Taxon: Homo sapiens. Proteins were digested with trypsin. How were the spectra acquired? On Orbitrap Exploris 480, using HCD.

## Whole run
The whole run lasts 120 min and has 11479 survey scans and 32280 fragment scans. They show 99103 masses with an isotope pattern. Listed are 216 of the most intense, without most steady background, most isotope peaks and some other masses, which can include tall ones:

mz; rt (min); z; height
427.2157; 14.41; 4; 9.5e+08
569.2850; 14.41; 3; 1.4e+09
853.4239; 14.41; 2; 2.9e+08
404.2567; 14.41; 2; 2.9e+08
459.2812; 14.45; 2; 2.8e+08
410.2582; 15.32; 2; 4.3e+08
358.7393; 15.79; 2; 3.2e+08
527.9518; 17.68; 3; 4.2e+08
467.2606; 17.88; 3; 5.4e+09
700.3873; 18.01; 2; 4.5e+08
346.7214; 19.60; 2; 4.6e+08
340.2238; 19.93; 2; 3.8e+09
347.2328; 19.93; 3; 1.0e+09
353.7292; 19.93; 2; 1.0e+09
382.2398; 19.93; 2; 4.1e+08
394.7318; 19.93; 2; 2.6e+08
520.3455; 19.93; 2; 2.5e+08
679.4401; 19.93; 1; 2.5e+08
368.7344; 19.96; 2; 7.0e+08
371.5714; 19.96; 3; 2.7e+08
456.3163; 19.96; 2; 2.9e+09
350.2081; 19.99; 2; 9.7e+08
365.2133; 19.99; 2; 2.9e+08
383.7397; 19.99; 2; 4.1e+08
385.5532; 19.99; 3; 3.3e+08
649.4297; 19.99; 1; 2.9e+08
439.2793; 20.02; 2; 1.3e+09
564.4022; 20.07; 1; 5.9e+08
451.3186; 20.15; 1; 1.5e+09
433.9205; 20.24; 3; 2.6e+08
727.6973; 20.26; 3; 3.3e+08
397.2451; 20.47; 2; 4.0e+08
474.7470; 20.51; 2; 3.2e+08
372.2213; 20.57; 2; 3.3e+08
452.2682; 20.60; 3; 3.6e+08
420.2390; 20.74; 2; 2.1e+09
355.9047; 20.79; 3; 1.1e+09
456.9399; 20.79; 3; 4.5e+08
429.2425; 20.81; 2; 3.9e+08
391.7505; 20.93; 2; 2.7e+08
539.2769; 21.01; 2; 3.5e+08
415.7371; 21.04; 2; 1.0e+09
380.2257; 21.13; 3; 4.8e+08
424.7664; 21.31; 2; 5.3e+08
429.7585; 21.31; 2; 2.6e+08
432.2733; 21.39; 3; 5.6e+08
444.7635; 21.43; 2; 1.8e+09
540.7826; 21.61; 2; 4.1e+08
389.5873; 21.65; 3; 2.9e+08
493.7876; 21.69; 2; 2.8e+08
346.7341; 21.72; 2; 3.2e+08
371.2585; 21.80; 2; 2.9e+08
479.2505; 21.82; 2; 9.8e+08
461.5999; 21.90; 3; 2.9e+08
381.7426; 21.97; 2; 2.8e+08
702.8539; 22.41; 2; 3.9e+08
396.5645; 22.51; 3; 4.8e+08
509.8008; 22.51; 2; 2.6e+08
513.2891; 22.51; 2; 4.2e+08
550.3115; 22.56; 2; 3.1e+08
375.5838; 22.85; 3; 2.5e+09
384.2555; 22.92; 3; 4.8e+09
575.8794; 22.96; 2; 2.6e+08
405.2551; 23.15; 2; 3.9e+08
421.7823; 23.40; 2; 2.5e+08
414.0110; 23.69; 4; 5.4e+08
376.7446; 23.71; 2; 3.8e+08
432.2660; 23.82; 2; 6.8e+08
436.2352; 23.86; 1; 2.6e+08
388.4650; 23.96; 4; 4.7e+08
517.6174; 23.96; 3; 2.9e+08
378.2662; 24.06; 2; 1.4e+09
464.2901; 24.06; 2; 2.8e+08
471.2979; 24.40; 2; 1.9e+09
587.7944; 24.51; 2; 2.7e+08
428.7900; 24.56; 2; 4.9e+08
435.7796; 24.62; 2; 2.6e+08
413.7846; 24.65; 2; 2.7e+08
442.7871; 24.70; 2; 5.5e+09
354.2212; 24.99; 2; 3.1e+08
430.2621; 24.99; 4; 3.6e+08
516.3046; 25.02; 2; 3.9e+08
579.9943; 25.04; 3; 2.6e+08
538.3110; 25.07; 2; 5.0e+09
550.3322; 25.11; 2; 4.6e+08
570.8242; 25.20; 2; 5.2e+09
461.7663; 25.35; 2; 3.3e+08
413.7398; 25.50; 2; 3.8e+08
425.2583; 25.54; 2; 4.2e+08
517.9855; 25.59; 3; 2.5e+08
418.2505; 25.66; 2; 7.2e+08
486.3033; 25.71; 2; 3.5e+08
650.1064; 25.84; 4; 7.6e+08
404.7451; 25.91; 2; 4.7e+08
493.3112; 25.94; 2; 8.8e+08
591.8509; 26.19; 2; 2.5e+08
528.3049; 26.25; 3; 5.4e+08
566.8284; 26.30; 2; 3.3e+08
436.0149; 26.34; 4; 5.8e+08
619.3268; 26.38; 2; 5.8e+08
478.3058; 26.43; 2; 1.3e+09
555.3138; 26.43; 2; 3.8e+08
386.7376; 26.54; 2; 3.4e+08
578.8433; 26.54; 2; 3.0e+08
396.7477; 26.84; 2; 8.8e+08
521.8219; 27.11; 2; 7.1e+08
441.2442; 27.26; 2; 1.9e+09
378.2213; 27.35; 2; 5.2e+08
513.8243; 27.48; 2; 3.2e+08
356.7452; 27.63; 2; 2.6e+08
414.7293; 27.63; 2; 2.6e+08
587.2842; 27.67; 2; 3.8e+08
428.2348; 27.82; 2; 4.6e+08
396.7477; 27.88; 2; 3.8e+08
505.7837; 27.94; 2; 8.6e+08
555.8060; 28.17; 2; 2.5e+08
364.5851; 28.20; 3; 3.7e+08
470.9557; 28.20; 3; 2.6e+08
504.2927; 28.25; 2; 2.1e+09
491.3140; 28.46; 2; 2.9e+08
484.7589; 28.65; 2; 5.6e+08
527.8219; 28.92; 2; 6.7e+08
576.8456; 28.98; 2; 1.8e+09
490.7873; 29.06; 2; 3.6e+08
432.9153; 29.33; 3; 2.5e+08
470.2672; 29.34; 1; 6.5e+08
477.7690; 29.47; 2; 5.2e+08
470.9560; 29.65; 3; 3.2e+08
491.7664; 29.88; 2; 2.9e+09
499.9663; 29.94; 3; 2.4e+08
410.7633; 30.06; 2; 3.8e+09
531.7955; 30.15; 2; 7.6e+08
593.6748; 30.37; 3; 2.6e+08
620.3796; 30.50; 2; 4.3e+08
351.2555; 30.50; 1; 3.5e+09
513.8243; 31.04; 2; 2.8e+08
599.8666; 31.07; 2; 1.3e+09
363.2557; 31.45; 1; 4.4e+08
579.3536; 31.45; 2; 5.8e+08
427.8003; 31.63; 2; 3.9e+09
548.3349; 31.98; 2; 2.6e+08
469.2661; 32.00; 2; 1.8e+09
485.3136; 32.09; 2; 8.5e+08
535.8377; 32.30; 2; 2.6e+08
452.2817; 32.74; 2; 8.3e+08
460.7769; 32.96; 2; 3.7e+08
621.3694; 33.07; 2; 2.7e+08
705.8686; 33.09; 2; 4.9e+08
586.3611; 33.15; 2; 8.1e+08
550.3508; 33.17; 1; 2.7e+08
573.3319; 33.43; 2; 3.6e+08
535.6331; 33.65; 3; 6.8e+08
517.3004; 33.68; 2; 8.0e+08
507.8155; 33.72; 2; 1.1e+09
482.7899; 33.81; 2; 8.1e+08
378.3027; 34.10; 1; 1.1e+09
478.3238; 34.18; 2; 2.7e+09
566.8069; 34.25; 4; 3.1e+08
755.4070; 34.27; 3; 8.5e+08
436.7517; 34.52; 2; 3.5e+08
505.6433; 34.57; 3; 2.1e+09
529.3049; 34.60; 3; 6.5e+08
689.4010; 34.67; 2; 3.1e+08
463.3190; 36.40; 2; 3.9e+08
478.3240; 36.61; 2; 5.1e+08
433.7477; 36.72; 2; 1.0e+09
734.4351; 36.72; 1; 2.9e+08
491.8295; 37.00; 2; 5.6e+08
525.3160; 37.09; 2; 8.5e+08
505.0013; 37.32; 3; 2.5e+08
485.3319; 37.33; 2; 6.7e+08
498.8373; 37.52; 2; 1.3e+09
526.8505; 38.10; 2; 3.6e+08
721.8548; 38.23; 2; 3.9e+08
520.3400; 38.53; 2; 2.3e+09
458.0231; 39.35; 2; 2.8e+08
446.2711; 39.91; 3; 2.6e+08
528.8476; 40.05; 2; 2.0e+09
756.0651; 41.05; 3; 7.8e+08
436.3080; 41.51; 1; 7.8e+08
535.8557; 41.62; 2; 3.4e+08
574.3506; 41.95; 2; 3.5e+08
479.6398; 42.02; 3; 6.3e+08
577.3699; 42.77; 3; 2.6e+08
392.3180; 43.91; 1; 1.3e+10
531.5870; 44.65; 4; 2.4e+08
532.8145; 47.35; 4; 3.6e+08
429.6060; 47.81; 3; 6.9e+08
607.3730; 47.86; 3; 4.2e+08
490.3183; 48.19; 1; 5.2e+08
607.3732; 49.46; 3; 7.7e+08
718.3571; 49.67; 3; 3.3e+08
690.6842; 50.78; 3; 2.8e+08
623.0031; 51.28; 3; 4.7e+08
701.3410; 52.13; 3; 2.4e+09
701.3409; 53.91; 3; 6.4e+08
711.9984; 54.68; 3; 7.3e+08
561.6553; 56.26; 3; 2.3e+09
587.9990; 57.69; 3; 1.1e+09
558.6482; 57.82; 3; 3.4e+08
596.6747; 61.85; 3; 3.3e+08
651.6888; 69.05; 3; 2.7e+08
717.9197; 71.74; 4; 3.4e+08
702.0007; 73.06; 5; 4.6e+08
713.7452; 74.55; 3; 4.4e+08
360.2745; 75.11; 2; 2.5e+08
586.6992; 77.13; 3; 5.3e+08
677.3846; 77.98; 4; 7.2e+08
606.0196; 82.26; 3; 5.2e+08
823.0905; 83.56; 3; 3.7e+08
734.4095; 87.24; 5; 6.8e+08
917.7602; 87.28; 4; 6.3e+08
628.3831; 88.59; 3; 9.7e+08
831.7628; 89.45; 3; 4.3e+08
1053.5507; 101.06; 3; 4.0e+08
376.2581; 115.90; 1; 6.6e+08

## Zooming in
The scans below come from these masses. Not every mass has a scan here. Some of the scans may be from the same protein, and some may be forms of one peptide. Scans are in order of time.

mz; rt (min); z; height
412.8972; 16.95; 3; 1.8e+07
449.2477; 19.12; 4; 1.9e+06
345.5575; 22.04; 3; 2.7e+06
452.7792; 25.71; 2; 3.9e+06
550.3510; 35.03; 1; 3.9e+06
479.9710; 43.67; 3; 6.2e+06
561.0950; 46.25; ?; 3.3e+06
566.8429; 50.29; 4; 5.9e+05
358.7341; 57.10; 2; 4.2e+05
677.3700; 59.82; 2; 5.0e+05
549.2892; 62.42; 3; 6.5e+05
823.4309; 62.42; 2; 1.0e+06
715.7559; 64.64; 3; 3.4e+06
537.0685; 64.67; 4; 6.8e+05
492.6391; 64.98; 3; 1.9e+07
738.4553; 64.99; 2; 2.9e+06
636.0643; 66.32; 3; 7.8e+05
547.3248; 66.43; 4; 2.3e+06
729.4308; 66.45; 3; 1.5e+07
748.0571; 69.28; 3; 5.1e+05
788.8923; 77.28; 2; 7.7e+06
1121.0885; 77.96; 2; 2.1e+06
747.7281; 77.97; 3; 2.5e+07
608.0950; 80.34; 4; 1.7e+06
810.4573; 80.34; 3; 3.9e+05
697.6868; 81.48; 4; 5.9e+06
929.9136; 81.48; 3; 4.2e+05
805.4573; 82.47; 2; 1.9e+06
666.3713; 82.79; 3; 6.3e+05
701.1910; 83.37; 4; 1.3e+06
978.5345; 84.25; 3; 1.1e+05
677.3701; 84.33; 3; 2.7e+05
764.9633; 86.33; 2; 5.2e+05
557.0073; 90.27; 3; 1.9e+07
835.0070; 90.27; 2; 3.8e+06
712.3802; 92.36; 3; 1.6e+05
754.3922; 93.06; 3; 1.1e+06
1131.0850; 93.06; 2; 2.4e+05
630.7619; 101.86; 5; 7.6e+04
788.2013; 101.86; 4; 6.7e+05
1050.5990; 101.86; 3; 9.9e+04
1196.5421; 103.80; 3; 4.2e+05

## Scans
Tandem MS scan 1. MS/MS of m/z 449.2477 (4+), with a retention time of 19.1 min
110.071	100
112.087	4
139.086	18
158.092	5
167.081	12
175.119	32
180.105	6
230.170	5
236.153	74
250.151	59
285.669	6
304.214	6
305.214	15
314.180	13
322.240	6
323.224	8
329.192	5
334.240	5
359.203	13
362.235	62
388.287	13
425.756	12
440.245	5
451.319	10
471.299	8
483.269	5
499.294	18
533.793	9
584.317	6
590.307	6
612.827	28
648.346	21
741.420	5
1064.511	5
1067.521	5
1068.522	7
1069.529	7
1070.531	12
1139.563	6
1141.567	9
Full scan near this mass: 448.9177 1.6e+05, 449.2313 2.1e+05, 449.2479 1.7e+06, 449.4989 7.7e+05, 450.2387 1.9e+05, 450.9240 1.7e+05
Interpreted peaks: 175.119 -> y1 +R, 304.214 -> y2(2+) +K[+304.2071], 425.756 -> y4(2+) +NE, 483.269 -> y5(2+) +D, 533.793 -> y6(2+) +T, 584.317 -> y7(2+) +T, 612.827 -> y8(2+) +G, 648.346 -> y9(2+) +A, 362.235 -> b1 +[+304.2071]-G, 499.294 -> b2 +H, 250.151 -> b2(2+), 285.669 -> b3(2+) +A, 314.180 -> b4(2+) +G, 158.092 -> y1-NH3, 334.240 -> a1, 471.299 -> a2, 110.071 -> H immonium, 112.087 -> R-NH3 immonium, 305.214 -> whole tag
Peptide matches:
1. [+304.2071]-GHAGTTDNEK[+304.2071]R	99%
Protein: Myosin light chain kinase, smooth muscle (MYLK, Q15746)

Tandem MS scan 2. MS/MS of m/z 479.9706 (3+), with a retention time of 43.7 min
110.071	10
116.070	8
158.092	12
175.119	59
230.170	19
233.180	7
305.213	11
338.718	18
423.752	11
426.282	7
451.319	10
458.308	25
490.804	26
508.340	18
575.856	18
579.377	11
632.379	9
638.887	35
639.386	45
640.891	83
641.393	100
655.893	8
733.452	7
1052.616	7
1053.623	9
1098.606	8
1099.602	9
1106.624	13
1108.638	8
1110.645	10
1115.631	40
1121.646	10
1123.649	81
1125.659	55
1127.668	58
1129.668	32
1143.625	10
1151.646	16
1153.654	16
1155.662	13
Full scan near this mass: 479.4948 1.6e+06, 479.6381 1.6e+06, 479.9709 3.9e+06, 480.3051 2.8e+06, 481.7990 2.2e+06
Interpreted peaks: 175.119 -> y1 +R, 458.308 -> y4 +LGL, 426.282 -> b3(2+) +[+304.2071]-GGK[+304.2071], 490.804 -> b4(2+) +E, 575.856 -> b6(2+) +LG, 158.092 -> y1-NH3, 305.213 -> whole tag
Peptide matches:
1. [+304.2071]-GGK[+304.2071]ELGLR	95%
Protein: Serine protease HTRA1 (HTRA1, Q92743)

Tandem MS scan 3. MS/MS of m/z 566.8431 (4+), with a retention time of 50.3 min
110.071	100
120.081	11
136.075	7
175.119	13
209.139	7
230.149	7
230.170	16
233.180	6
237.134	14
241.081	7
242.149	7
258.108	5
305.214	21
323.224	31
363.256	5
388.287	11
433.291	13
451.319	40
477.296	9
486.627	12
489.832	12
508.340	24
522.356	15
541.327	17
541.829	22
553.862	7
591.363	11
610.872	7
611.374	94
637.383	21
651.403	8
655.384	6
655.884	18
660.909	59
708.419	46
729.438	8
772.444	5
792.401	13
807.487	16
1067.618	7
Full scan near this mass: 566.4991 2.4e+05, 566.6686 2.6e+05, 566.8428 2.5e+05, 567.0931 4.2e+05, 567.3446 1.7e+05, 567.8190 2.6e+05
Interpreted peaks: 451.319 -> y1 +K[+304.2071], 508.340 -> y2 +G, 637.383 -> y3 +E, 708.419 -> y4 +A, 807.487 -> y5 +V, 433.291 -> b2(2+) +[+304.2071]-QK[+304.2071], 489.832 -> b3(2+) +L, 553.862 -> b4(2+) +Q, 611.374 -> b5(2+) +D, 660.909 -> b6(2+) +V, 729.438 -> b7(2+) +H, 486.627 -> b7(3+), 209.139 -> internal VH-CO, 237.134 -> internal VH, 242.149 -> internal LQ, 258.108 -> internal AEG, 110.071 -> H immonium, 305.214 -> whole tag
Peptide matches:
1. [+304.2071]-QK[+304.2071]LQDVHVAEGK[+304.2071]	99%
Protein: Myosin light chain kinase, smooth muscle (MYLK, Q15746)

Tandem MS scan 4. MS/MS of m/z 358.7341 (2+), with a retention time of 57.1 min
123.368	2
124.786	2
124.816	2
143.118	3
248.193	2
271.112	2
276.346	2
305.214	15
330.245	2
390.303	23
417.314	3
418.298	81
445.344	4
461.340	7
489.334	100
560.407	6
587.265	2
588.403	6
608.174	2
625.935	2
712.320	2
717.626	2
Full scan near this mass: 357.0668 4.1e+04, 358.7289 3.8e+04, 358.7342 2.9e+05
Interpreted peaks: no assignments
Peptide matches: no peptide assigned

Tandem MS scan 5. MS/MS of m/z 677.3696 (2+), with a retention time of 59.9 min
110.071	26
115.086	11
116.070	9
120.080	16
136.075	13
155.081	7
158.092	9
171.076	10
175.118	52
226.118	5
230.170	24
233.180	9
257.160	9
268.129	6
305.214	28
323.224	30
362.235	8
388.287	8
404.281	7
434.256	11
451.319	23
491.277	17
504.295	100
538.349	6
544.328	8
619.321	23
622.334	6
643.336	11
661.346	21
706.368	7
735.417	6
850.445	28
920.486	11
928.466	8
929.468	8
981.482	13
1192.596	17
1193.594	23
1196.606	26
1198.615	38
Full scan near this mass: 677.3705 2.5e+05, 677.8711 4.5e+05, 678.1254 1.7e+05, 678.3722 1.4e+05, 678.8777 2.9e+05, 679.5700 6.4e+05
Interpreted peaks: 175.118 -> y1 +R, 504.295 -> y4 +MVV, 619.321 -> y5 +N[+0.9840], 920.486 -> y8 +STL, 434.256 -> b1 +[+304.2071]-E, 622.334 -> b3 +ST, 735.417 -> b4 +L, 850.445 -> b5 +N[+0.9840], 981.482 -> b6 +M, 158.092 -> y1-NH3, 257.160 -> y2-NH3, 305.214 -> whole tag
Peptide matches:
1. [+304.2071]-ESTLN[+0.9840]MVVR	99%
Protein: Serine protease HTRA1 (HTRA1, Q92743)

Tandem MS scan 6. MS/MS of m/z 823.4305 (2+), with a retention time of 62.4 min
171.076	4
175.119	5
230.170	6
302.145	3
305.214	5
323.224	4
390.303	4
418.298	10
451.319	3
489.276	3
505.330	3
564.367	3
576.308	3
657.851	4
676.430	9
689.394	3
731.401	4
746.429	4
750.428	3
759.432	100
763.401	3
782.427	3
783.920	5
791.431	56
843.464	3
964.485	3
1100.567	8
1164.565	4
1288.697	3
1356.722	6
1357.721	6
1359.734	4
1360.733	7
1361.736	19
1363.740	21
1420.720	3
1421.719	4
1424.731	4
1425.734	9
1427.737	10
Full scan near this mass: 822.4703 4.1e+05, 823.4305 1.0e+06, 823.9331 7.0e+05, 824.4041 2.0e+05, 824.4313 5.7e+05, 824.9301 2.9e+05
Interpreted peaks: 175.119 -> y1 +R, 489.276 -> y5, 576.308 -> y6 +S, 689.394 -> y7 +I, 418.298 -> b1 +[+304.2071]-L, 505.330 -> b2 +S, 302.145 -> y3-NH3, 843.464 -> y9-CH4SO, 1164.565 -> y12-CH4SO, 390.303 -> a1, 564.367 -> a3, 791.431 -> parent-CH4SO(2+), 305.214 -> whole tag
Peptide matches:
1. [+304.2071]-LSSM[+15.9949]AM[+15.9949]ISGLSGR	90%
Protein: Myosin light chain kinase, smooth muscle (MYLK, Q15746)

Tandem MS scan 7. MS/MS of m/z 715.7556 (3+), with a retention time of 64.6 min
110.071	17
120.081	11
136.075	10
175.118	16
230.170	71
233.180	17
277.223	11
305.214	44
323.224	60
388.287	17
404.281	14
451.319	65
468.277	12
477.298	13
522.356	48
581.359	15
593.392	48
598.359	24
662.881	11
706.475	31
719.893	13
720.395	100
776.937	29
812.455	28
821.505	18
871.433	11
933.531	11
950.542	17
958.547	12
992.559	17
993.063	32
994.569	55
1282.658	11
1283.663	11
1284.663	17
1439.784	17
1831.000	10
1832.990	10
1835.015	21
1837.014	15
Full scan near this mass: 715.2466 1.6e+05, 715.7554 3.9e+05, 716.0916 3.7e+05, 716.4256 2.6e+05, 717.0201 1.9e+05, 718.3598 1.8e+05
Interpreted peaks: 451.319 -> y1 +K[+304.2071], 522.356 -> y2 +A, 593.392 -> y3 +A, 706.475 -> y4 +I, 821.505 -> y5 +D, 950.542 -> y6 +E, 477.298 -> b3(2+) +[+304.2071]-SK[+304.2071]Q[+0.9840], 598.359 -> b5(2+) +LE, 662.881 -> b6(2+) +E, 1439.784 -> b7 +D, 720.395 -> b7(2+), 776.937 -> b8(2+) +I, 812.455 -> b9(2+) +A, 305.214 -> whole tag
Peptide matches:
1. [+304.2071]-SK[+304.2071]Q[+0.9840]LEEDIAAK[+304.2071]	95%
Protein: Isoform 6 of Tropomyosin alpha-1 chain (TPM1, P09493-6)

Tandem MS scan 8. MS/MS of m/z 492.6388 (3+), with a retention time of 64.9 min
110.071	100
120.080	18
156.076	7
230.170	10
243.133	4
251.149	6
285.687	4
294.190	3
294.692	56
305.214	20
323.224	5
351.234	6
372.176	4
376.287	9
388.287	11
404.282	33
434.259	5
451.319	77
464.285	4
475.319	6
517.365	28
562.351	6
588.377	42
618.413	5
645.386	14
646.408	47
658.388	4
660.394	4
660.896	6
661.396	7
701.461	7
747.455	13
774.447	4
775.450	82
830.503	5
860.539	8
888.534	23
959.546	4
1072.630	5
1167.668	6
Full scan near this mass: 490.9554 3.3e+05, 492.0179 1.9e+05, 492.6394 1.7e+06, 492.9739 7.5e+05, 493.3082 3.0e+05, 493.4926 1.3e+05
Interpreted peaks: 451.319 -> y1 +K[+304.2071], 588.377 -> y2 +H, 294.692 -> y2(2+), 701.461 -> y3 +L, 351.234 -> y3(2+), 830.503 -> y4 +E, 959.546 -> y5 +E, 1072.630 -> y6 +L, 404.282 -> b1 +[+304.2071]-V, 517.365 -> b2 +L, 646.408 -> b3 +E, 775.450 -> b4 +E, 888.534 -> b5 +L, 376.287 -> a1, 618.413 -> a3, 747.455 -> a4, 860.539 -> a5, 243.133 -> internal LE, 251.149 -> internal LH, 372.176 -> internal LEE, 110.071 -> H immonium, 305.214 -> whole tag
Peptide matches:
1. [+304.2071]-VLEELHK[+304.2071]	99%
Protein: Isoform 6 of Tropomyosin alpha-1 chain (TPM1, P09493-6)

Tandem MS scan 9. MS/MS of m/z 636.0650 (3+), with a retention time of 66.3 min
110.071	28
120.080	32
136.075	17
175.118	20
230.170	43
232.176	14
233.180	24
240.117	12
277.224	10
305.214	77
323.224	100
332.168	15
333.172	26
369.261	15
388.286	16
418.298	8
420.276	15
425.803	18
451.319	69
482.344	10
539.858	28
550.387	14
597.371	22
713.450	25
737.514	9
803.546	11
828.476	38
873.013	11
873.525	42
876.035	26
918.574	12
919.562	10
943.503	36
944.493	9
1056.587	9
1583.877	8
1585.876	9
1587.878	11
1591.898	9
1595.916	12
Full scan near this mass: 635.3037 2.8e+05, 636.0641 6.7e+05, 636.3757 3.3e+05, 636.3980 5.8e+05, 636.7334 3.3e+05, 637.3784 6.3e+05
Interpreted peaks: 451.319 -> y1 +K[+304.2071], 550.387 -> y2 +V, 713.450 -> y3 +Y, 828.476 -> y4 +D, 943.503 -> y5 +N[+0.9840], 1056.587 -> y6 +I, 737.514 -> b1 +[+304.2071]-K[+304.2071], 369.261 -> b1(2+), 425.803 -> b2(2+) +L, 482.344 -> b3(2+) +I, 539.858 -> b4(2+) +N[+0.9840], 597.371 -> b5(2+) +D, 136.075 -> Y immonium, 305.214 -> whole tag
Peptide matches:
1. [+304.2071]-K[+304.2071]LIN[+0.9840]DYVK[+304.2071]	99%
Protein: Alpha-1-antichymotrypsin (SERPINA3, P01011)

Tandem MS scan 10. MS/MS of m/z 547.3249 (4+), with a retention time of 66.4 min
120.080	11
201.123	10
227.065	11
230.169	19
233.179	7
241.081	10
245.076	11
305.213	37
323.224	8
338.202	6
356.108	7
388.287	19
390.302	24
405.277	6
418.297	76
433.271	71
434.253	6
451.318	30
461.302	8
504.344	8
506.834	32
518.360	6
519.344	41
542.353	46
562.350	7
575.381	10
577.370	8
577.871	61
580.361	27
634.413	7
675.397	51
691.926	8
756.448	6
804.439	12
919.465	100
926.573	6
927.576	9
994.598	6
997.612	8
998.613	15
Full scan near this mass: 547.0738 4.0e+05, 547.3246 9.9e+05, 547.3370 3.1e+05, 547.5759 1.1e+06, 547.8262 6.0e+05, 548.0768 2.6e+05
Interpreted peaks: 451.318 -> y1 +K[+304.2071], 580.361 -> y2 +E, 506.834 -> y3(2+) +K[+304.2071], 542.353 -> y4(2+) +A, 577.871 -> y5(2+) +A, 634.413 -> y6(2+) +I, 691.926 -> y7(2+) +D, 756.448 -> y8(2+) +E, 433.271 -> b1 +[+304.2071]-Q, 675.397 -> b3 +LE, 804.439 -> b4 +E, 919.465 -> b5 +D, 562.350 -> y2-H2O, 405.277 -> a1, 518.360 -> a2, 227.065 -> internal ED-H2O, 245.076 -> internal ED, 504.344 -> internal AK[+304.2071], 575.381 -> internal AAK[+304.2071], 305.213 -> whole tag
Peptide matches:
1. [+304.2071]-QLEEDIAAK[+304.2071]EK[+304.2071]	99%
Protein: Isoform 6 of Tropomyosin alpha-1 chain (TPM1, P09493-6)

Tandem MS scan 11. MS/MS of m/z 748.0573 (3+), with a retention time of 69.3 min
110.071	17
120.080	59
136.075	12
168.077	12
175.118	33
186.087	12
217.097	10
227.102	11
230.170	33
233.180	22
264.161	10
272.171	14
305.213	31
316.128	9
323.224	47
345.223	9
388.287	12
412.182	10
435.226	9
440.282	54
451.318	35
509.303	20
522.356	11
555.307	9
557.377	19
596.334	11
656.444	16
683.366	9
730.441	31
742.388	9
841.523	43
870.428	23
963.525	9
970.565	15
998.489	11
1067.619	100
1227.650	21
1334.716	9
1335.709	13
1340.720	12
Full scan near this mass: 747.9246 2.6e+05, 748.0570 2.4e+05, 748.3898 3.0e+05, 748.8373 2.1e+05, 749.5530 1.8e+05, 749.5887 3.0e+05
Interpreted peaks: 175.118 -> y1 +R, 345.223 -> y3 +AV, 557.377 -> y5 +IV, 656.444 -> y6 +V, 841.523 -> y8 +GQ, 970.565 -> y9 +Q[+0.9840], 1067.619 -> y10 +P, 1227.650 -> y11 +C[+57.0215], 870.428 -> b5-NH3, 998.489 -> b6-NH3, 742.388 -> parent-NH3(3+), 186.087 -> internal GQ, 227.102 -> internal PQ[+0.9840], 412.182 -> internal PQ[+0.9840]GQ, 120.080 -> F immonium, 136.075 -> Y immonium, 305.213 -> whole tag
Peptide matches:
1. [+304.2071]-QGFSYQC[+57.0215]PQ[+0.9840]GQVIVAVR	98%
Protein: Dermatopontin (DPT, Q07507)

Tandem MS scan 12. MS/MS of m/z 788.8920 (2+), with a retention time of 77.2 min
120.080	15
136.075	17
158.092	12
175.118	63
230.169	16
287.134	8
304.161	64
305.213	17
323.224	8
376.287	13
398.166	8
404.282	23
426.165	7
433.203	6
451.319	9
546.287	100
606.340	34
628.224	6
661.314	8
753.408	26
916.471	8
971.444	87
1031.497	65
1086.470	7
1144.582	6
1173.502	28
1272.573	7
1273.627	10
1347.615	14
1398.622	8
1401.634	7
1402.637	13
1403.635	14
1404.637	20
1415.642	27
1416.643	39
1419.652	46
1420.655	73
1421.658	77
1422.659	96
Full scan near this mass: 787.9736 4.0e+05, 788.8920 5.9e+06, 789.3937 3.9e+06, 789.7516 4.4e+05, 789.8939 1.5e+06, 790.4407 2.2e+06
Interpreted peaks: 175.118 -> y1 +R, 304.161 -> y2 +E, 433.203 -> y3 +E, 546.287 -> y4 +I, 661.314 -> y5 +D, 971.444 -> y7 +FY, 1086.470 -> y8 +D, 1173.502 -> y9 +S, 404.282 -> b1 +[+304.2071]-V, 606.340 -> b3 +SD, 753.408 -> b4 +F, 916.471 -> b5 +Y, 1031.497 -> b6 +D, 1144.582 -> b7 +I, 1273.627 -> b8 +E, 158.092 -> y1-NH3, 287.134 -> y2-NH3, 376.287 -> a1, 426.165 -> internal DFY, 120.080 -> F immonium, 136.075 -> Y immonium, 305.213 -> whole tag
Peptide matches:
1. [+304.2071]-VSDFYDIEER	99%
Protein: Myosin light chain kinase, smooth muscle (MYLK, Q15746)

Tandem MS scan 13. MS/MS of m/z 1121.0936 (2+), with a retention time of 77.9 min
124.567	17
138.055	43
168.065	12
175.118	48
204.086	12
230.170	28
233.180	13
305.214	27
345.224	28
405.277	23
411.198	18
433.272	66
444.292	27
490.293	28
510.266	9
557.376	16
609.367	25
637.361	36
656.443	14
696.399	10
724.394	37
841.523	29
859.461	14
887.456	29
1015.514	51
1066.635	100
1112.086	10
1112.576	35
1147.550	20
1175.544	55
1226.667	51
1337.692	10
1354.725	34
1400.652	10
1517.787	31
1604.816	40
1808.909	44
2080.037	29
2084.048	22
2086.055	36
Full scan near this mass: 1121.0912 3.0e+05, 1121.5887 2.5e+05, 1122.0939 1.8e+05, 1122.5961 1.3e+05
Relative to scan 11, this peptide measures about 0.98 Da lighter. Shared peaks include scan 11's y1, y3, y5, y6 and y8. Shifted by that mass: scan 11's y10 to 1066.635, y11 to 1226.667.
Interpreted peaks: 175.118 -> y1 +R, 345.224 -> y3 +AV, 444.292 -> y4 +V, 557.376 -> y5 +I, 656.443 -> y6 +V, 841.523 -> y8 +GQ, 1066.635 -> y10 +PQ, 1226.667 -> y11 +C[+57.0215], 1354.725 -> y12 +Q, 1517.787 -> y13 +Y, 1604.816 -> y14 +S, 1808.909 -> y16 +GF, 433.272 -> b1 +[+304.2071]-Q, 490.293 -> b2 +G, 637.361 -> b3 +F, 724.394 -> b4 +S, 887.456 -> b5 +Y, 1015.514 -> b6 +Q, 1175.544 -> b7 +C[+57.0215], 1400.652 -> b9 +PQ, 1337.692 -> y12-NH3, 405.277 -> a1, 609.367 -> a3, 696.399 -> a4, 859.461 -> a5, 1147.550 -> a7, 1112.086 -> parent-H2O(2+), 1112.576 -> parent-NH3(2+), 411.198 -> internal PQGQ, 510.266 -> internal PQGQV, 305.214 -> whole tag
Peptide matches:
1. [+304.2071]-QGFSYQC[+57.0215]PQGQVIVAVR	99%
Protein: Dermatopontin (DPT, Q07507)

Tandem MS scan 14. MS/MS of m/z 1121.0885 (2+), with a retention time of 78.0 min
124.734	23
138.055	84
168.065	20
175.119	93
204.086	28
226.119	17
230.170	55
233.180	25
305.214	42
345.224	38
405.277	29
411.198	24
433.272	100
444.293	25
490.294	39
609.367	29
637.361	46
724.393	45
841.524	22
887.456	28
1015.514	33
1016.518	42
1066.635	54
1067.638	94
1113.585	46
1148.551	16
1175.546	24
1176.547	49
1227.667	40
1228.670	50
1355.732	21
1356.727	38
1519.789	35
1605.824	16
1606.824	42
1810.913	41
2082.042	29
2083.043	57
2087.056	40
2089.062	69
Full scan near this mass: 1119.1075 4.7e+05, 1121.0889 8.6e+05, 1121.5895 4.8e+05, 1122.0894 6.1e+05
The same precursor as scan 13 and at about the same time. Shared peaks include that scan's b5, b6, b7, y1, y3, y4, y8 and y10.
Interpreted peaks: 175.119 -> y1 +R, 345.224 -> y3 +AV, 444.293 -> y4 +V, 841.524 -> y8, 1066.635 -> y10 +PQ, 433.272 -> b1 +[+304.2071]-Q, 490.294 -> b2 +G, 637.361 -> b3 +F, 724.393 -> b4 +S, 887.456 -> b5 +Y, 1015.514 -> b6 +Q, 1175.546 -> b7 +C[+57.0215], 405.277 -> a1, 609.367 -> a3, 411.198 -> internal PQGQ, 305.214 -> whole tag, 1016.518 -> b6+i
Peptide matches:
1. [+304.2071]-QGFSYQC[+57.0215]PQGQVIVAVR	99%
Protein: Dermatopontin (DPT, Q07507)

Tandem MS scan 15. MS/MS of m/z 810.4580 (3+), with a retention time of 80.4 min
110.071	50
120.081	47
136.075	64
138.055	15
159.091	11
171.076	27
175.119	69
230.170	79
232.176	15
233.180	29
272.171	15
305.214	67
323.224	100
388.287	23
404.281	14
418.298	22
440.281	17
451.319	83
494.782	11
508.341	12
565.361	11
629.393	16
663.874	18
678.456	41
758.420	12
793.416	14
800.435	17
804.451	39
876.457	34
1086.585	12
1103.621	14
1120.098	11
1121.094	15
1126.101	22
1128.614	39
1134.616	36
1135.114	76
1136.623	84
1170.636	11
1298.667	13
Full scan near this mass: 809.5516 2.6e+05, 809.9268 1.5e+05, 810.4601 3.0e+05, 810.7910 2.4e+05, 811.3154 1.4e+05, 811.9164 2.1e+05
Interpreted peaks: 175.119 -> y1 +R, 678.456 -> y3 +AK[+304.2071], 1170.636 -> y7, 663.874 -> y8(2+) +R, 1103.621 -> b7, 876.457 -> b12(2+), 804.451 -> parent-H2O(3+), 120.081 -> F immonium, 305.214 -> whole tag
Peptide matches:
1. [+304.2071]-EQLSLLDRFTEDAK[+304.2071]R	90%
Protein: Alpha-1-antichymotrypsin (SERPINA3, P01011)

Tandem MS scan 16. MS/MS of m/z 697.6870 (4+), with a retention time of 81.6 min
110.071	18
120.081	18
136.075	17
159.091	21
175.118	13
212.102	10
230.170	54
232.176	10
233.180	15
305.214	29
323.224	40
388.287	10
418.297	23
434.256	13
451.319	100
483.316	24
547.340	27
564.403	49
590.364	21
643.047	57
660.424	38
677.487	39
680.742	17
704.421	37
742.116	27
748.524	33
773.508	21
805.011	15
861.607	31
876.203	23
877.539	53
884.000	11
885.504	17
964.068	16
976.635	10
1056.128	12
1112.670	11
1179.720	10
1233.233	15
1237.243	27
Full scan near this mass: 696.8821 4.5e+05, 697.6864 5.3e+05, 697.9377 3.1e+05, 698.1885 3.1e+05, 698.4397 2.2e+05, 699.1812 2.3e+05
Interpreted peaks: 451.319 -> y1 +K[+304.2071], 564.403 -> y2 +I, 677.487 -> y3 +L, 748.524 -> y4 +A, 861.607 -> y5 +I, 976.635 -> y6 +D, 805.011 -> y9(2+) +EK[+304.2071]A, 418.297 -> b1 +[+304.2071]-I, 483.316 -> b3(2+) +K[+304.2071]D, 1179.720 -> b5 +VD, 590.364 -> b5(2+), 964.068 -> b9(2+), 643.047 -> b9(3+), 680.742 -> b10(3+) +I, 1056.128 -> b11(2+) +A, 704.421 -> b11(3+), 1112.670 -> b12(2+) +L, 742.116 -> b12(3+), 305.214 -> whole tag
Peptide matches:
1. [+304.2071]-IK[+304.2071]DVDEK[+304.2071]ADIALIK[+304.2071]	99%
Protein: Serine protease HTRA1 (HTRA1, Q92743)

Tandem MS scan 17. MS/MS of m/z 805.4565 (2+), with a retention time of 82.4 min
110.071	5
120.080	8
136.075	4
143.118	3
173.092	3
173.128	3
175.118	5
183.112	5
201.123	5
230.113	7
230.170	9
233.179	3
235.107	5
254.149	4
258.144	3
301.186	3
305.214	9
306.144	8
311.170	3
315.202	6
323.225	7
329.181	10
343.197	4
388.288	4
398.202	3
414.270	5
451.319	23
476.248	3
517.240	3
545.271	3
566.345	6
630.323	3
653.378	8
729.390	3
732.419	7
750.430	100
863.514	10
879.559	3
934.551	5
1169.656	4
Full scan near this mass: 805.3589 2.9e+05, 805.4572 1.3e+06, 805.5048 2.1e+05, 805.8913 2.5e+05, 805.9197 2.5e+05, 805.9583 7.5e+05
Interpreted peaks: 451.319 -> y1 +K[+304.2071], 566.345 -> y2 +D, 653.378 -> y3 +S, 750.430 -> y4 +P, 863.514 -> y5 +I, 934.551 -> y6 +A, 201.123 -> b2 +VT, 329.181 -> b4 +AG, 732.419 -> y4-H2O, 183.112 -> b2-H2O, 254.149 -> b3-H2O, 311.170 -> b4-H2O, 729.390 -> b8-H2O, 173.128 -> a2, 301.186 -> a4, 173.092 -> internal TA, 230.113 -> internal TAG, 235.107 -> internal SF, 258.144 -> internal GIS, 306.144 -> internal SFA, 343.197 -> internal TAGI, 120.080 -> F immonium, 305.214 -> whole tag
Peptide matches:
1. VTAGISFAIPSDK[+304.2071]	99%
Protein: Serine protease HTRA1 (HTRA1, Q92743)

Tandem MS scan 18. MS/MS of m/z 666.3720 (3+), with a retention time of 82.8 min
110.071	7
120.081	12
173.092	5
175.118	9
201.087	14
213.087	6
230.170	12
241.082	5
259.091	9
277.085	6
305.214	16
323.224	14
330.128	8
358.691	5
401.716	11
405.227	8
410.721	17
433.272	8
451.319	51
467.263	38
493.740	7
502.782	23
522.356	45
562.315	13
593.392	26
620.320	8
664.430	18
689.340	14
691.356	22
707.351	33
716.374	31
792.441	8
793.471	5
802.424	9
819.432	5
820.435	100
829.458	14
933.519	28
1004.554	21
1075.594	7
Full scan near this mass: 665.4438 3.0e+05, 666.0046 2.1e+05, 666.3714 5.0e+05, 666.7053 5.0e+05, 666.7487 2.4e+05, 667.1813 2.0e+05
Interpreted peaks: 451.319 -> y1 +K[+304.2071], 522.356 -> y2 +A, 593.392 -> y3 +A, 664.430 -> y4 +A, 793.471 -> y5 +E, 620.320 -> b3 +[+304.2071]-AED, 707.351 -> b4 +S, 820.435 -> b5 +L, 933.519 -> b6 +L, 1004.554 -> b7 +A, 1075.594 -> b8 +A, 689.340 -> b4-H2O, 802.424 -> b5-H2O, 792.441 -> a5, 173.092 -> internal AE-CO, 201.087 -> internal AE, 241.082 -> internal EE-H2O, 259.091 -> internal EE, 330.128 -> internal AEE, 305.214 -> whole tag
Peptide matches:
1. [+304.2071]-AEDSLLAAEEAAAK[+304.2071]	99%
Protein: Isoform 6 of Tropomyosin alpha-1 chain (TPM1, P09493-6)

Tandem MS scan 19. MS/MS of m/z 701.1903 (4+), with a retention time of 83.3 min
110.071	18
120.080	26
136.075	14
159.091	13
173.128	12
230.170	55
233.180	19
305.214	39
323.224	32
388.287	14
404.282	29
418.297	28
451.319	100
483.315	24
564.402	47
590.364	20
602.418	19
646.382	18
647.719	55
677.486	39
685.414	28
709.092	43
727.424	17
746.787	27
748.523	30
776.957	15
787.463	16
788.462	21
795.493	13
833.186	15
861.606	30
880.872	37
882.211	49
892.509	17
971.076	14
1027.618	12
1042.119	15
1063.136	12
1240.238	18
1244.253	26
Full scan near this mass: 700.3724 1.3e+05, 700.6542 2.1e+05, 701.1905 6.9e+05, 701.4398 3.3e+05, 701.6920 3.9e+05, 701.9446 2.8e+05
Interpreted peaks: no assignments
Peptide matches: no peptide assigned

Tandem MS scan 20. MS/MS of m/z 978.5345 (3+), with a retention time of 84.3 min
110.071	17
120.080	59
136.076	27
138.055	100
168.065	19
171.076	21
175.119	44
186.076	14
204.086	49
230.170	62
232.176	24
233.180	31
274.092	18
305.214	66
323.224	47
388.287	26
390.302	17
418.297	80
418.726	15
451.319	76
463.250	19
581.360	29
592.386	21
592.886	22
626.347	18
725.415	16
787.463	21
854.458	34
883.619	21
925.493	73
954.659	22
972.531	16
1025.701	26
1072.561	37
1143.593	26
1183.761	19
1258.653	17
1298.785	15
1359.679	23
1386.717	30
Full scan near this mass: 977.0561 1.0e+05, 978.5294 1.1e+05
Interpreted peaks: 451.319 -> y1 +K[+304.2071], 883.619 -> y2 +K[+304.2071], 954.659 -> y3 +A, 1025.701 -> y4 +A, 1183.761 -> y6 +SA, 592.386 -> y6(2+), 1298.785 -> y7 +D, 787.463 -> y9(2+) +FQ, 418.297 -> b1 +[+304.2071]-L, 581.360 -> b2 +Y, 725.415 -> b4 +GS, 854.458 -> b5 +E, 925.493 -> b6 +A, 1072.561 -> b7 +F, 1143.593 -> b8 +A, 1359.679 -> b10 +TD, 390.302 -> a1, 972.531 -> parent-NH3(3+), 120.080 -> F immonium, 136.076 -> Y immonium, 305.214 -> whole tag, 592.886 -> y6(2+)+i
Peptide matches:
1. [+304.2071]-LYGSEAFATDFQDSAAAK[+304.2071]K[+304.2071] picked at isotope +1	99%
Protein: Alpha-1-antichymotrypsin (SERPINA3, P01011)

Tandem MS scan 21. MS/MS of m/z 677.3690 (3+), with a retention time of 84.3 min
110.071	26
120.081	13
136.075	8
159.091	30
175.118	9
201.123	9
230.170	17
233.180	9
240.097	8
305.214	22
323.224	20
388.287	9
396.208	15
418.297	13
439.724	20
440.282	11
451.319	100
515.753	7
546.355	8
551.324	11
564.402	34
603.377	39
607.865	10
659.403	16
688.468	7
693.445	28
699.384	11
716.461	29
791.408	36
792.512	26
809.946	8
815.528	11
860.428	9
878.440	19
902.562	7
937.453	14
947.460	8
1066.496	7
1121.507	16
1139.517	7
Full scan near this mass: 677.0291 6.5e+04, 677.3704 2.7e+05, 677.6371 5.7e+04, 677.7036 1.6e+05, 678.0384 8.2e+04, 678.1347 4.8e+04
Interpreted peaks: 451.319 -> y1 +K[+304.2071], 564.402 -> y2 +L, 693.445 -> y3 +E, 792.512 -> y4 +V, 791.408 -> b4, 878.440 -> b5 +S, 1139.517 -> b7 +C[+57.0215]T, 860.428 -> b5-H2O, 1121.507 -> b7-H2O, 305.214 -> whole tag
Peptide matches:
1. [+304.2071]-DEELSC[+57.0215]TVVELK[+304.2071]	99%
Protein: Alpha-1-antichymotrypsin (SERPINA3, P01011)

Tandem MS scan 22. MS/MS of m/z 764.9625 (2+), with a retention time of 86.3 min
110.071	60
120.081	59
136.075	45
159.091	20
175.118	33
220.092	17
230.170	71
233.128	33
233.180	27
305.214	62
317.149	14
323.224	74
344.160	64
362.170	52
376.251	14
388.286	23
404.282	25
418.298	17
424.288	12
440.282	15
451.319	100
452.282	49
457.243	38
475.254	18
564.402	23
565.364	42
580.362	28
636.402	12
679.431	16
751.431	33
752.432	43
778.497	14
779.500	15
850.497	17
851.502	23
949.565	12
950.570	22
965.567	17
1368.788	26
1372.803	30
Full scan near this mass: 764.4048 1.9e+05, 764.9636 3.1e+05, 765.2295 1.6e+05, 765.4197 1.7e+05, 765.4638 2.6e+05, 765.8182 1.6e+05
Interpreted peaks: 451.319 -> y1 +K[+304.2071], 580.362 -> y2 +E, 679.431 -> y3 +V, 778.497 -> y4 +V, 452.282 -> b1 +[+304.2071]-F, 565.364 -> b2 +I, 636.402 -> b3 +A, 751.431 -> b4 +D, 850.497 -> b5 +V, 949.565 -> b6 +V, 424.288 -> a1, 120.081 -> F immonium, 305.214 -> whole tag
Peptide matches:
1. [+304.2071]-FIADVVEK[+304.2071]	99%
Protein: Serine protease HTRA1 (HTRA1, Q92743) (or a close relative)

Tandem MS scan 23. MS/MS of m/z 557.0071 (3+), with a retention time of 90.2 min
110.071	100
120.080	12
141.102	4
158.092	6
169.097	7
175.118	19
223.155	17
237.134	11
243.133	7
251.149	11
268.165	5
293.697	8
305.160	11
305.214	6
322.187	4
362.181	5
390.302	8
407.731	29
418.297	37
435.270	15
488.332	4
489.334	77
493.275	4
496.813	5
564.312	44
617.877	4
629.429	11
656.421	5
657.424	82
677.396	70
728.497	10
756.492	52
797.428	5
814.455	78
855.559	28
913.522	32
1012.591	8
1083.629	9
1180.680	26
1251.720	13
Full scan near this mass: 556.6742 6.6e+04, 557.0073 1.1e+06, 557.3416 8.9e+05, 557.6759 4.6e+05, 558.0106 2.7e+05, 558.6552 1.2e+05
Interpreted peaks: 175.118 -> y1 +R, 322.187 -> y2 +F, 435.270 -> y3 +L, 564.312 -> y4 +E, 677.396 -> y5 +I, 814.455 -> y6 +H, 407.731 -> y6(2+), 913.522 -> y7 +V, 1012.591 -> y8 +V, 1083.629 -> y9 +A, 1180.680 -> y10 +P, 1251.720 -> y11 +A, 418.297 -> b1 +[+304.2071]-I, 489.334 -> b2 +A, 657.424 -> b4 +PA, 756.492 -> b5 +V, 855.559 -> b6 +V, 496.813 -> b7(2+) +H, 617.877 -> b9(2+) +IE, 158.092 -> y1-NH3, 305.160 -> y2-NH3, 797.428 -> y6-NH3, 390.302 -> a1, 629.429 -> a4, 728.497 -> a5, 141.102 -> internal AP-CO, 169.097 -> internal AP, 223.155 -> internal HI-CO, 237.134 -> internal VH, 243.133 -> internal IE, 251.149 -> internal HI, 268.165 -> internal PAV, 493.275 -> internal HIEL, 110.071 -> H immonium, 120.080 -> F immonium, 305.214 -> whole tag
Peptide matches:
1. [+304.2071]-IAPAVVHIELFR	99%
Protein: Serine protease HTRA1 (HTRA1, Q92743)

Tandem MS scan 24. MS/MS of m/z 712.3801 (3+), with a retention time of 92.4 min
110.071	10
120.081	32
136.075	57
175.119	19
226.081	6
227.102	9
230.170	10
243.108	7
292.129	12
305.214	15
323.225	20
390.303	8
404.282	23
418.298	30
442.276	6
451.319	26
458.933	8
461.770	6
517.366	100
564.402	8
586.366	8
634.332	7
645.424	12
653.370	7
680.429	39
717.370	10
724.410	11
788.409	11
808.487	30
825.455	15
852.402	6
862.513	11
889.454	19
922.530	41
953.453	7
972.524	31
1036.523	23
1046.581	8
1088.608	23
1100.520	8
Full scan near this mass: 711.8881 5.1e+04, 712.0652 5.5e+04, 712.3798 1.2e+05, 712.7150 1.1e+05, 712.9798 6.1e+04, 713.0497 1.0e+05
Interpreted peaks: 175.119 -> y1 +R, 634.332 -> y5, 852.402 -> y7 +AM[+15.9949], 953.453 -> y8 +T, 1100.520 -> y9 +F, 418.298 -> b1 +[+304.2071]-L, 517.366 -> b2 +V, 680.429 -> b3 +Y, 808.487 -> b4 +Q, 922.530 -> b5 +N, 442.276 -> y4-CH4SO, 717.370 -> y6-CH4SO, 788.409 -> y7-CH4SO, 889.454 -> y8-CH4SO, 1036.523 -> y9-CH4SO, 390.303 -> a1, 243.108 -> internal QN, 292.129 -> internal YQ, 120.081 -> F immonium, 136.075 -> Y immonium, 305.214 -> whole tag
Peptide matches:
1. [+304.2071]-LVYQNIFTAM[+15.9949]QAM[+15.9949]IR	99%
Protein: Guanine nucleotide-binding protein G(q) subunit alpha (GNAQ, P50148) (or a close relative)

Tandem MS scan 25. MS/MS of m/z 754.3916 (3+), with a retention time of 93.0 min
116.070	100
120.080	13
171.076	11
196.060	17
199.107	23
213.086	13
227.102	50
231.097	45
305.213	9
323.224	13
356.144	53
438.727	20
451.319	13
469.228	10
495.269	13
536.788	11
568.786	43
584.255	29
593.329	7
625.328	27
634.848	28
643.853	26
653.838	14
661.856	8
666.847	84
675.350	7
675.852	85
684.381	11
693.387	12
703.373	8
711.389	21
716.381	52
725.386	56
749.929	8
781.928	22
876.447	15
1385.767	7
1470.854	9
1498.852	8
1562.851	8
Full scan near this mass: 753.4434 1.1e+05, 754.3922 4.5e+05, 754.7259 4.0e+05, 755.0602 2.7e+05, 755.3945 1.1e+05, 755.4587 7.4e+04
Interpreted peaks: 116.070 -> y1 +P, 231.097 -> y2 +D, 876.447 -> b5, 438.727 -> b5(2+), 495.269 -> b6(2+) +I, 568.786 -> b7(2+) +M[+15.9949], 625.328 -> b8(2+) +I, 675.852 -> b9(2+) +T, 725.386 -> b10(2+) +V, 1562.851 -> b11 +I, 781.928 -> b11(2+), 213.086 -> y2-H2O, 584.255 -> y5-H2O, 666.847 -> b9-H2O(2+), 1385.767 -> b10-CH4SO, 716.381 -> b10-H2O(2+), 1498.852 -> b11-CH4SO, 199.107 -> internal PE-CO, 227.102 -> internal PE, 356.144 -> internal PEE, 469.228 -> internal IPEE, 305.213 -> whole tag
Peptide matches:
1. [+304.2071]-RGNEDIM[+15.9949]ITVIPEEIDP	99%
Protein: Serine protease HTRA1 (HTRA1, Q92743)

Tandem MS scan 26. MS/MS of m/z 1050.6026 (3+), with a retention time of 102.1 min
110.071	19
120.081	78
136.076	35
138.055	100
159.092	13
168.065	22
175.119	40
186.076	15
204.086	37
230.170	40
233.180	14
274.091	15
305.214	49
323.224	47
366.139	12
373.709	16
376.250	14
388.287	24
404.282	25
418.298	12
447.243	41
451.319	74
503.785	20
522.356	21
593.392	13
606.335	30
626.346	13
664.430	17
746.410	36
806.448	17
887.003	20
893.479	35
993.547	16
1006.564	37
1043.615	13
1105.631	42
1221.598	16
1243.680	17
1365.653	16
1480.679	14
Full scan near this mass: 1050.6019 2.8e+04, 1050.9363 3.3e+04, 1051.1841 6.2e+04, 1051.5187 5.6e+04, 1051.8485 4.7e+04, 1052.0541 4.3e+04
Compared with scan 18, this peptide measures about 1152.69 Da heavier. Shared peaks include that scan's y1, y2, y3 and y4.
Interpreted peaks: 451.319 -> y1 +K[+304.2071], 522.356 -> y2 +A, 593.392 -> y3 +A, 664.430 -> y4 +A, 993.547 -> y7 +AEE, 404.282 -> b1 +[+304.2071]-V, 887.003 -> b10(2+), 1243.680 -> b17(2+), 1105.631 -> b15-H2O(2+), 110.071 -> H immonium, 305.214 -> whole tag
Peptide matches:
1. [+304.2071]-VLEELHK[+304.2071]AEDSLLAAEEAAAK[+304.2071]	90%
Protein: Isoform 6 of Tropomyosin alpha-1 chain (TPM1, P09493-6)

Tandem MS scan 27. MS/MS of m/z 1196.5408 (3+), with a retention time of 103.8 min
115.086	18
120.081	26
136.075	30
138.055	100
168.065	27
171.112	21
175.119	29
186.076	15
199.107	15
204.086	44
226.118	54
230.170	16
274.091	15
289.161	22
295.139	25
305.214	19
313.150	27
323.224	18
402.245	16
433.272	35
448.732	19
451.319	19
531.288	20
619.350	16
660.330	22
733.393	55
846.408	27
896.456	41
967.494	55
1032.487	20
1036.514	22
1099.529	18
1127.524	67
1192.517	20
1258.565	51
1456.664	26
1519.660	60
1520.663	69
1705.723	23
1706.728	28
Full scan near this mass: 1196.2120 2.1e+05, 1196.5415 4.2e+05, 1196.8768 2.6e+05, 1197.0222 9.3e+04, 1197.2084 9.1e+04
Interpreted peaks: 175.119 -> y1 +R, 289.161 -> y2 +N, 402.245 -> y3 +I, 531.288 -> y4 +E, 660.330 -> y5 +E, 846.408 -> y6 +W, 1032.487 -> y7 +W, 1192.517 -> y8 +C[+57.0215], 1519.660 -> y11 +PTE, 1705.723 -> y13 +GE, 433.272 -> b1 +[+304.2071]-Q, 619.350 -> b2 +W, 733.393 -> b3 +N, 896.456 -> b4 +Y, 967.494 -> b5 +A, 1127.524 -> b6 +C[+57.0215], 1258.565 -> b7 +M, 1456.664 -> b9 +PT, 1099.529 -> a6, 171.112 -> internal LG, 199.107 -> internal PT, 226.118 -> internal PQ, 295.139 -> internal PQS-H2O, 313.150 -> internal PQS, 136.075 -> Y immonium, 305.214 -> whole tag, 1520.663 -> y11+i, 1706.728 -> y13+i
Peptide matches:
1. [+304.2071]-QWNYAC[+57.0215]MPTPQSLGEPTEC[+57.0215]WWEEINR picked at isotope +1	99%
Protein: Dermatopontin (DPT, Q07507)

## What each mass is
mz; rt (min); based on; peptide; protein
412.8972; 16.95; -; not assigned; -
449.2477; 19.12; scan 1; [+304.2071]-GHAGTTDNEK[+304.2071]R; MYLK
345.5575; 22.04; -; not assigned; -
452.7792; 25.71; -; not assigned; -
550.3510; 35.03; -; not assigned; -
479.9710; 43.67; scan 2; [+304.2071]-GGK[+304.2071]ELGLR; HTRA1
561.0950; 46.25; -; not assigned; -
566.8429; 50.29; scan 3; [+304.2071]-QK[+304.2071]LQDVHVAEGK[+304.2071]; MYLK
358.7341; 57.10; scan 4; not assigned; -
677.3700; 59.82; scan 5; [+304.2071]-ESTLN[+0.9840]MVVR; HTRA1
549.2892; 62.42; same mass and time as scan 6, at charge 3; [+304.2071]-LSSM[+15.9949]AM[+15.9949]ISGLSGR; MYLK
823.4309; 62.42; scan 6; [+304.2071]-LSSM[+15.9949]AM[+15.9949]ISGLSGR; MYLK
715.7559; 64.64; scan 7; [+304.2071]-SK[+304.2071]Q[+0.9840]LEEDIAAK[+304.2071]; TPM1
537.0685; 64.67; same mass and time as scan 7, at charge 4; [+304.2071]-SK[+304.2071]Q[+0.9840]LEEDIAAK[+304.2071]; TPM1
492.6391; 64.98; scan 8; [+304.2071]-VLEELHK[+304.2071]; TPM1
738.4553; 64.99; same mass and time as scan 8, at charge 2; [+304.2071]-VLEELHK[+304.2071]; TPM1
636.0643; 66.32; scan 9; [+304.2071]-K[+304.2071]LIN[+0.9840]DYVK[+304.2071]; SERPINA3
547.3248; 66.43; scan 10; [+304.2071]-QLEEDIAAK[+304.2071]EK[+304.2071]; TPM1
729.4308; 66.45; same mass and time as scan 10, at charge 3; [+304.2071]-QLEEDIAAK[+304.2071]EK[+304.2071]; TPM1
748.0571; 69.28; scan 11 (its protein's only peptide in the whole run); [+304.2071]-QGFSYQC[+57.0215]PQ[+0.9840]GQVIVAVR; DPT (rests on one peptide)
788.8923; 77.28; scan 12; [+304.2071]-VSDFYDIEER; MYLK
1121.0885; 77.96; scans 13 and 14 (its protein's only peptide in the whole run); [+304.2071]-QGFSYQC[+57.0215]PQGQVIVAVR; DPT (rests on one peptide)
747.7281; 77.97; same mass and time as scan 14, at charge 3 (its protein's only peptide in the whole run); [+304.2071]-QGFSYQC[+57.0215]PQGQVIVAVR; DPT (rests on one peptide)
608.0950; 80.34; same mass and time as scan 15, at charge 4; [+304.2071]-EQLSLLDRFTEDAK[+304.2071]R; SERPINA3
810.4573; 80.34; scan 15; [+304.2071]-EQLSLLDRFTEDAK[+304.2071]R; SERPINA3
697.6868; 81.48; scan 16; [+304.2071]-IK[+304.2071]DVDEK[+304.2071]ADIALIK[+304.2071]; HTRA1
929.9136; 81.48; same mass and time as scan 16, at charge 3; [+304.2071]-IK[+304.2071]DVDEK[+304.2071]ADIALIK[+304.2071]; HTRA1
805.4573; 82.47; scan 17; VTAGISFAIPSDK[+304.2071]; HTRA1
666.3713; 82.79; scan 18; [+304.2071]-AEDSLLAAEEAAAK[+304.2071]; TPM1
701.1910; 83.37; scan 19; not assigned; -
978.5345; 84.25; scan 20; [+304.2071]-LYGSEAFATDFQDSAAAK[+304.2071]K[+304.2071] picked at isotope +1; SERPINA3
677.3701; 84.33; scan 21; [+304.2071]-DEELSC[+57.0215]TVVELK[+304.2071]; SERPINA3
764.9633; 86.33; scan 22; [+304.2071]-FIADVVEK[+304.2071]; HTRA1 (or a close relative)
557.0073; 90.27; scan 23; [+304.2071]-IAPAVVHIELFR; HTRA1
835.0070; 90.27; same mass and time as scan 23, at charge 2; [+304.2071]-IAPAVVHIELFR; HTRA1
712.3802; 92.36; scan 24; [+304.2071]-LVYQNIFTAM[+15.9949]QAM[+15.9949]IR; GNAQ (or a close relative)
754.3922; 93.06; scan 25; [+304.2071]-RGNEDIM[+15.9949]ITVIPEEIDP; HTRA1
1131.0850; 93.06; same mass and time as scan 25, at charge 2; [+304.2071]-RGNEDIM[+15.9949]ITVIPEEIDP; HTRA1
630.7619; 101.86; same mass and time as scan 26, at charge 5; [+304.2071]-VLEELHK[+304.2071]AEDSLLAAEEAAAK[+304.2071]; TPM1
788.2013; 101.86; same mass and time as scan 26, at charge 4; [+304.2071]-VLEELHK[+304.2071]AEDSLLAAEEAAAK[+304.2071]; TPM1
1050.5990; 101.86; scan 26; [+304.2071]-VLEELHK[+304.2071]AEDSLLAAEEAAAK[+304.2071]; TPM1
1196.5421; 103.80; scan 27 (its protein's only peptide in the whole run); [+304.2071]-QWNYAC[+57.0215]MPTPQSLGEPTEC[+57.0215]WWEEINR picked at isotope +1; DPT (rests on one peptide)

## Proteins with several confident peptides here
- Scans 1, 3, 6 and 12: 4 peptides of Myosin light chain kinase, smooth muscle (MYLK, Q15746). These scans cover residues 1080-1090, 1102-1113, 1460-1469 and 1758-1770 of its 1914 residues.
- Scans 2, 5, 16, 17, 22, 23 and 25: 7 peptides of Serine protease HTRA1 (HTRA1, Q92743). These scans cover residues 171-190, 242-255, 303-310, 347-359 and 455-480 of its 480 residues. 1 of the peptides could also come from a close relative.
- Scans 7, 8, 10, 18 and 26: 5 peptides of Isoform 6 of Tropomyosin alpha-1 chain (TPM1, P09493-6). These scans cover residues 36-48 and 60-80 of its 284 residues.
- Scans 9, 15, 20 and 21: 4 peptides of Alpha-1-antichymotrypsin (SERPINA3, P01011). These scans cover residues 145-185 and 256-267 of its 423 residues.
- Scans 11, 13, 14 and 27: 2 peptides of Dermatopontin (DPT, Q07507). These scans cover residues 44-60 and 72-97 of its 201 residues.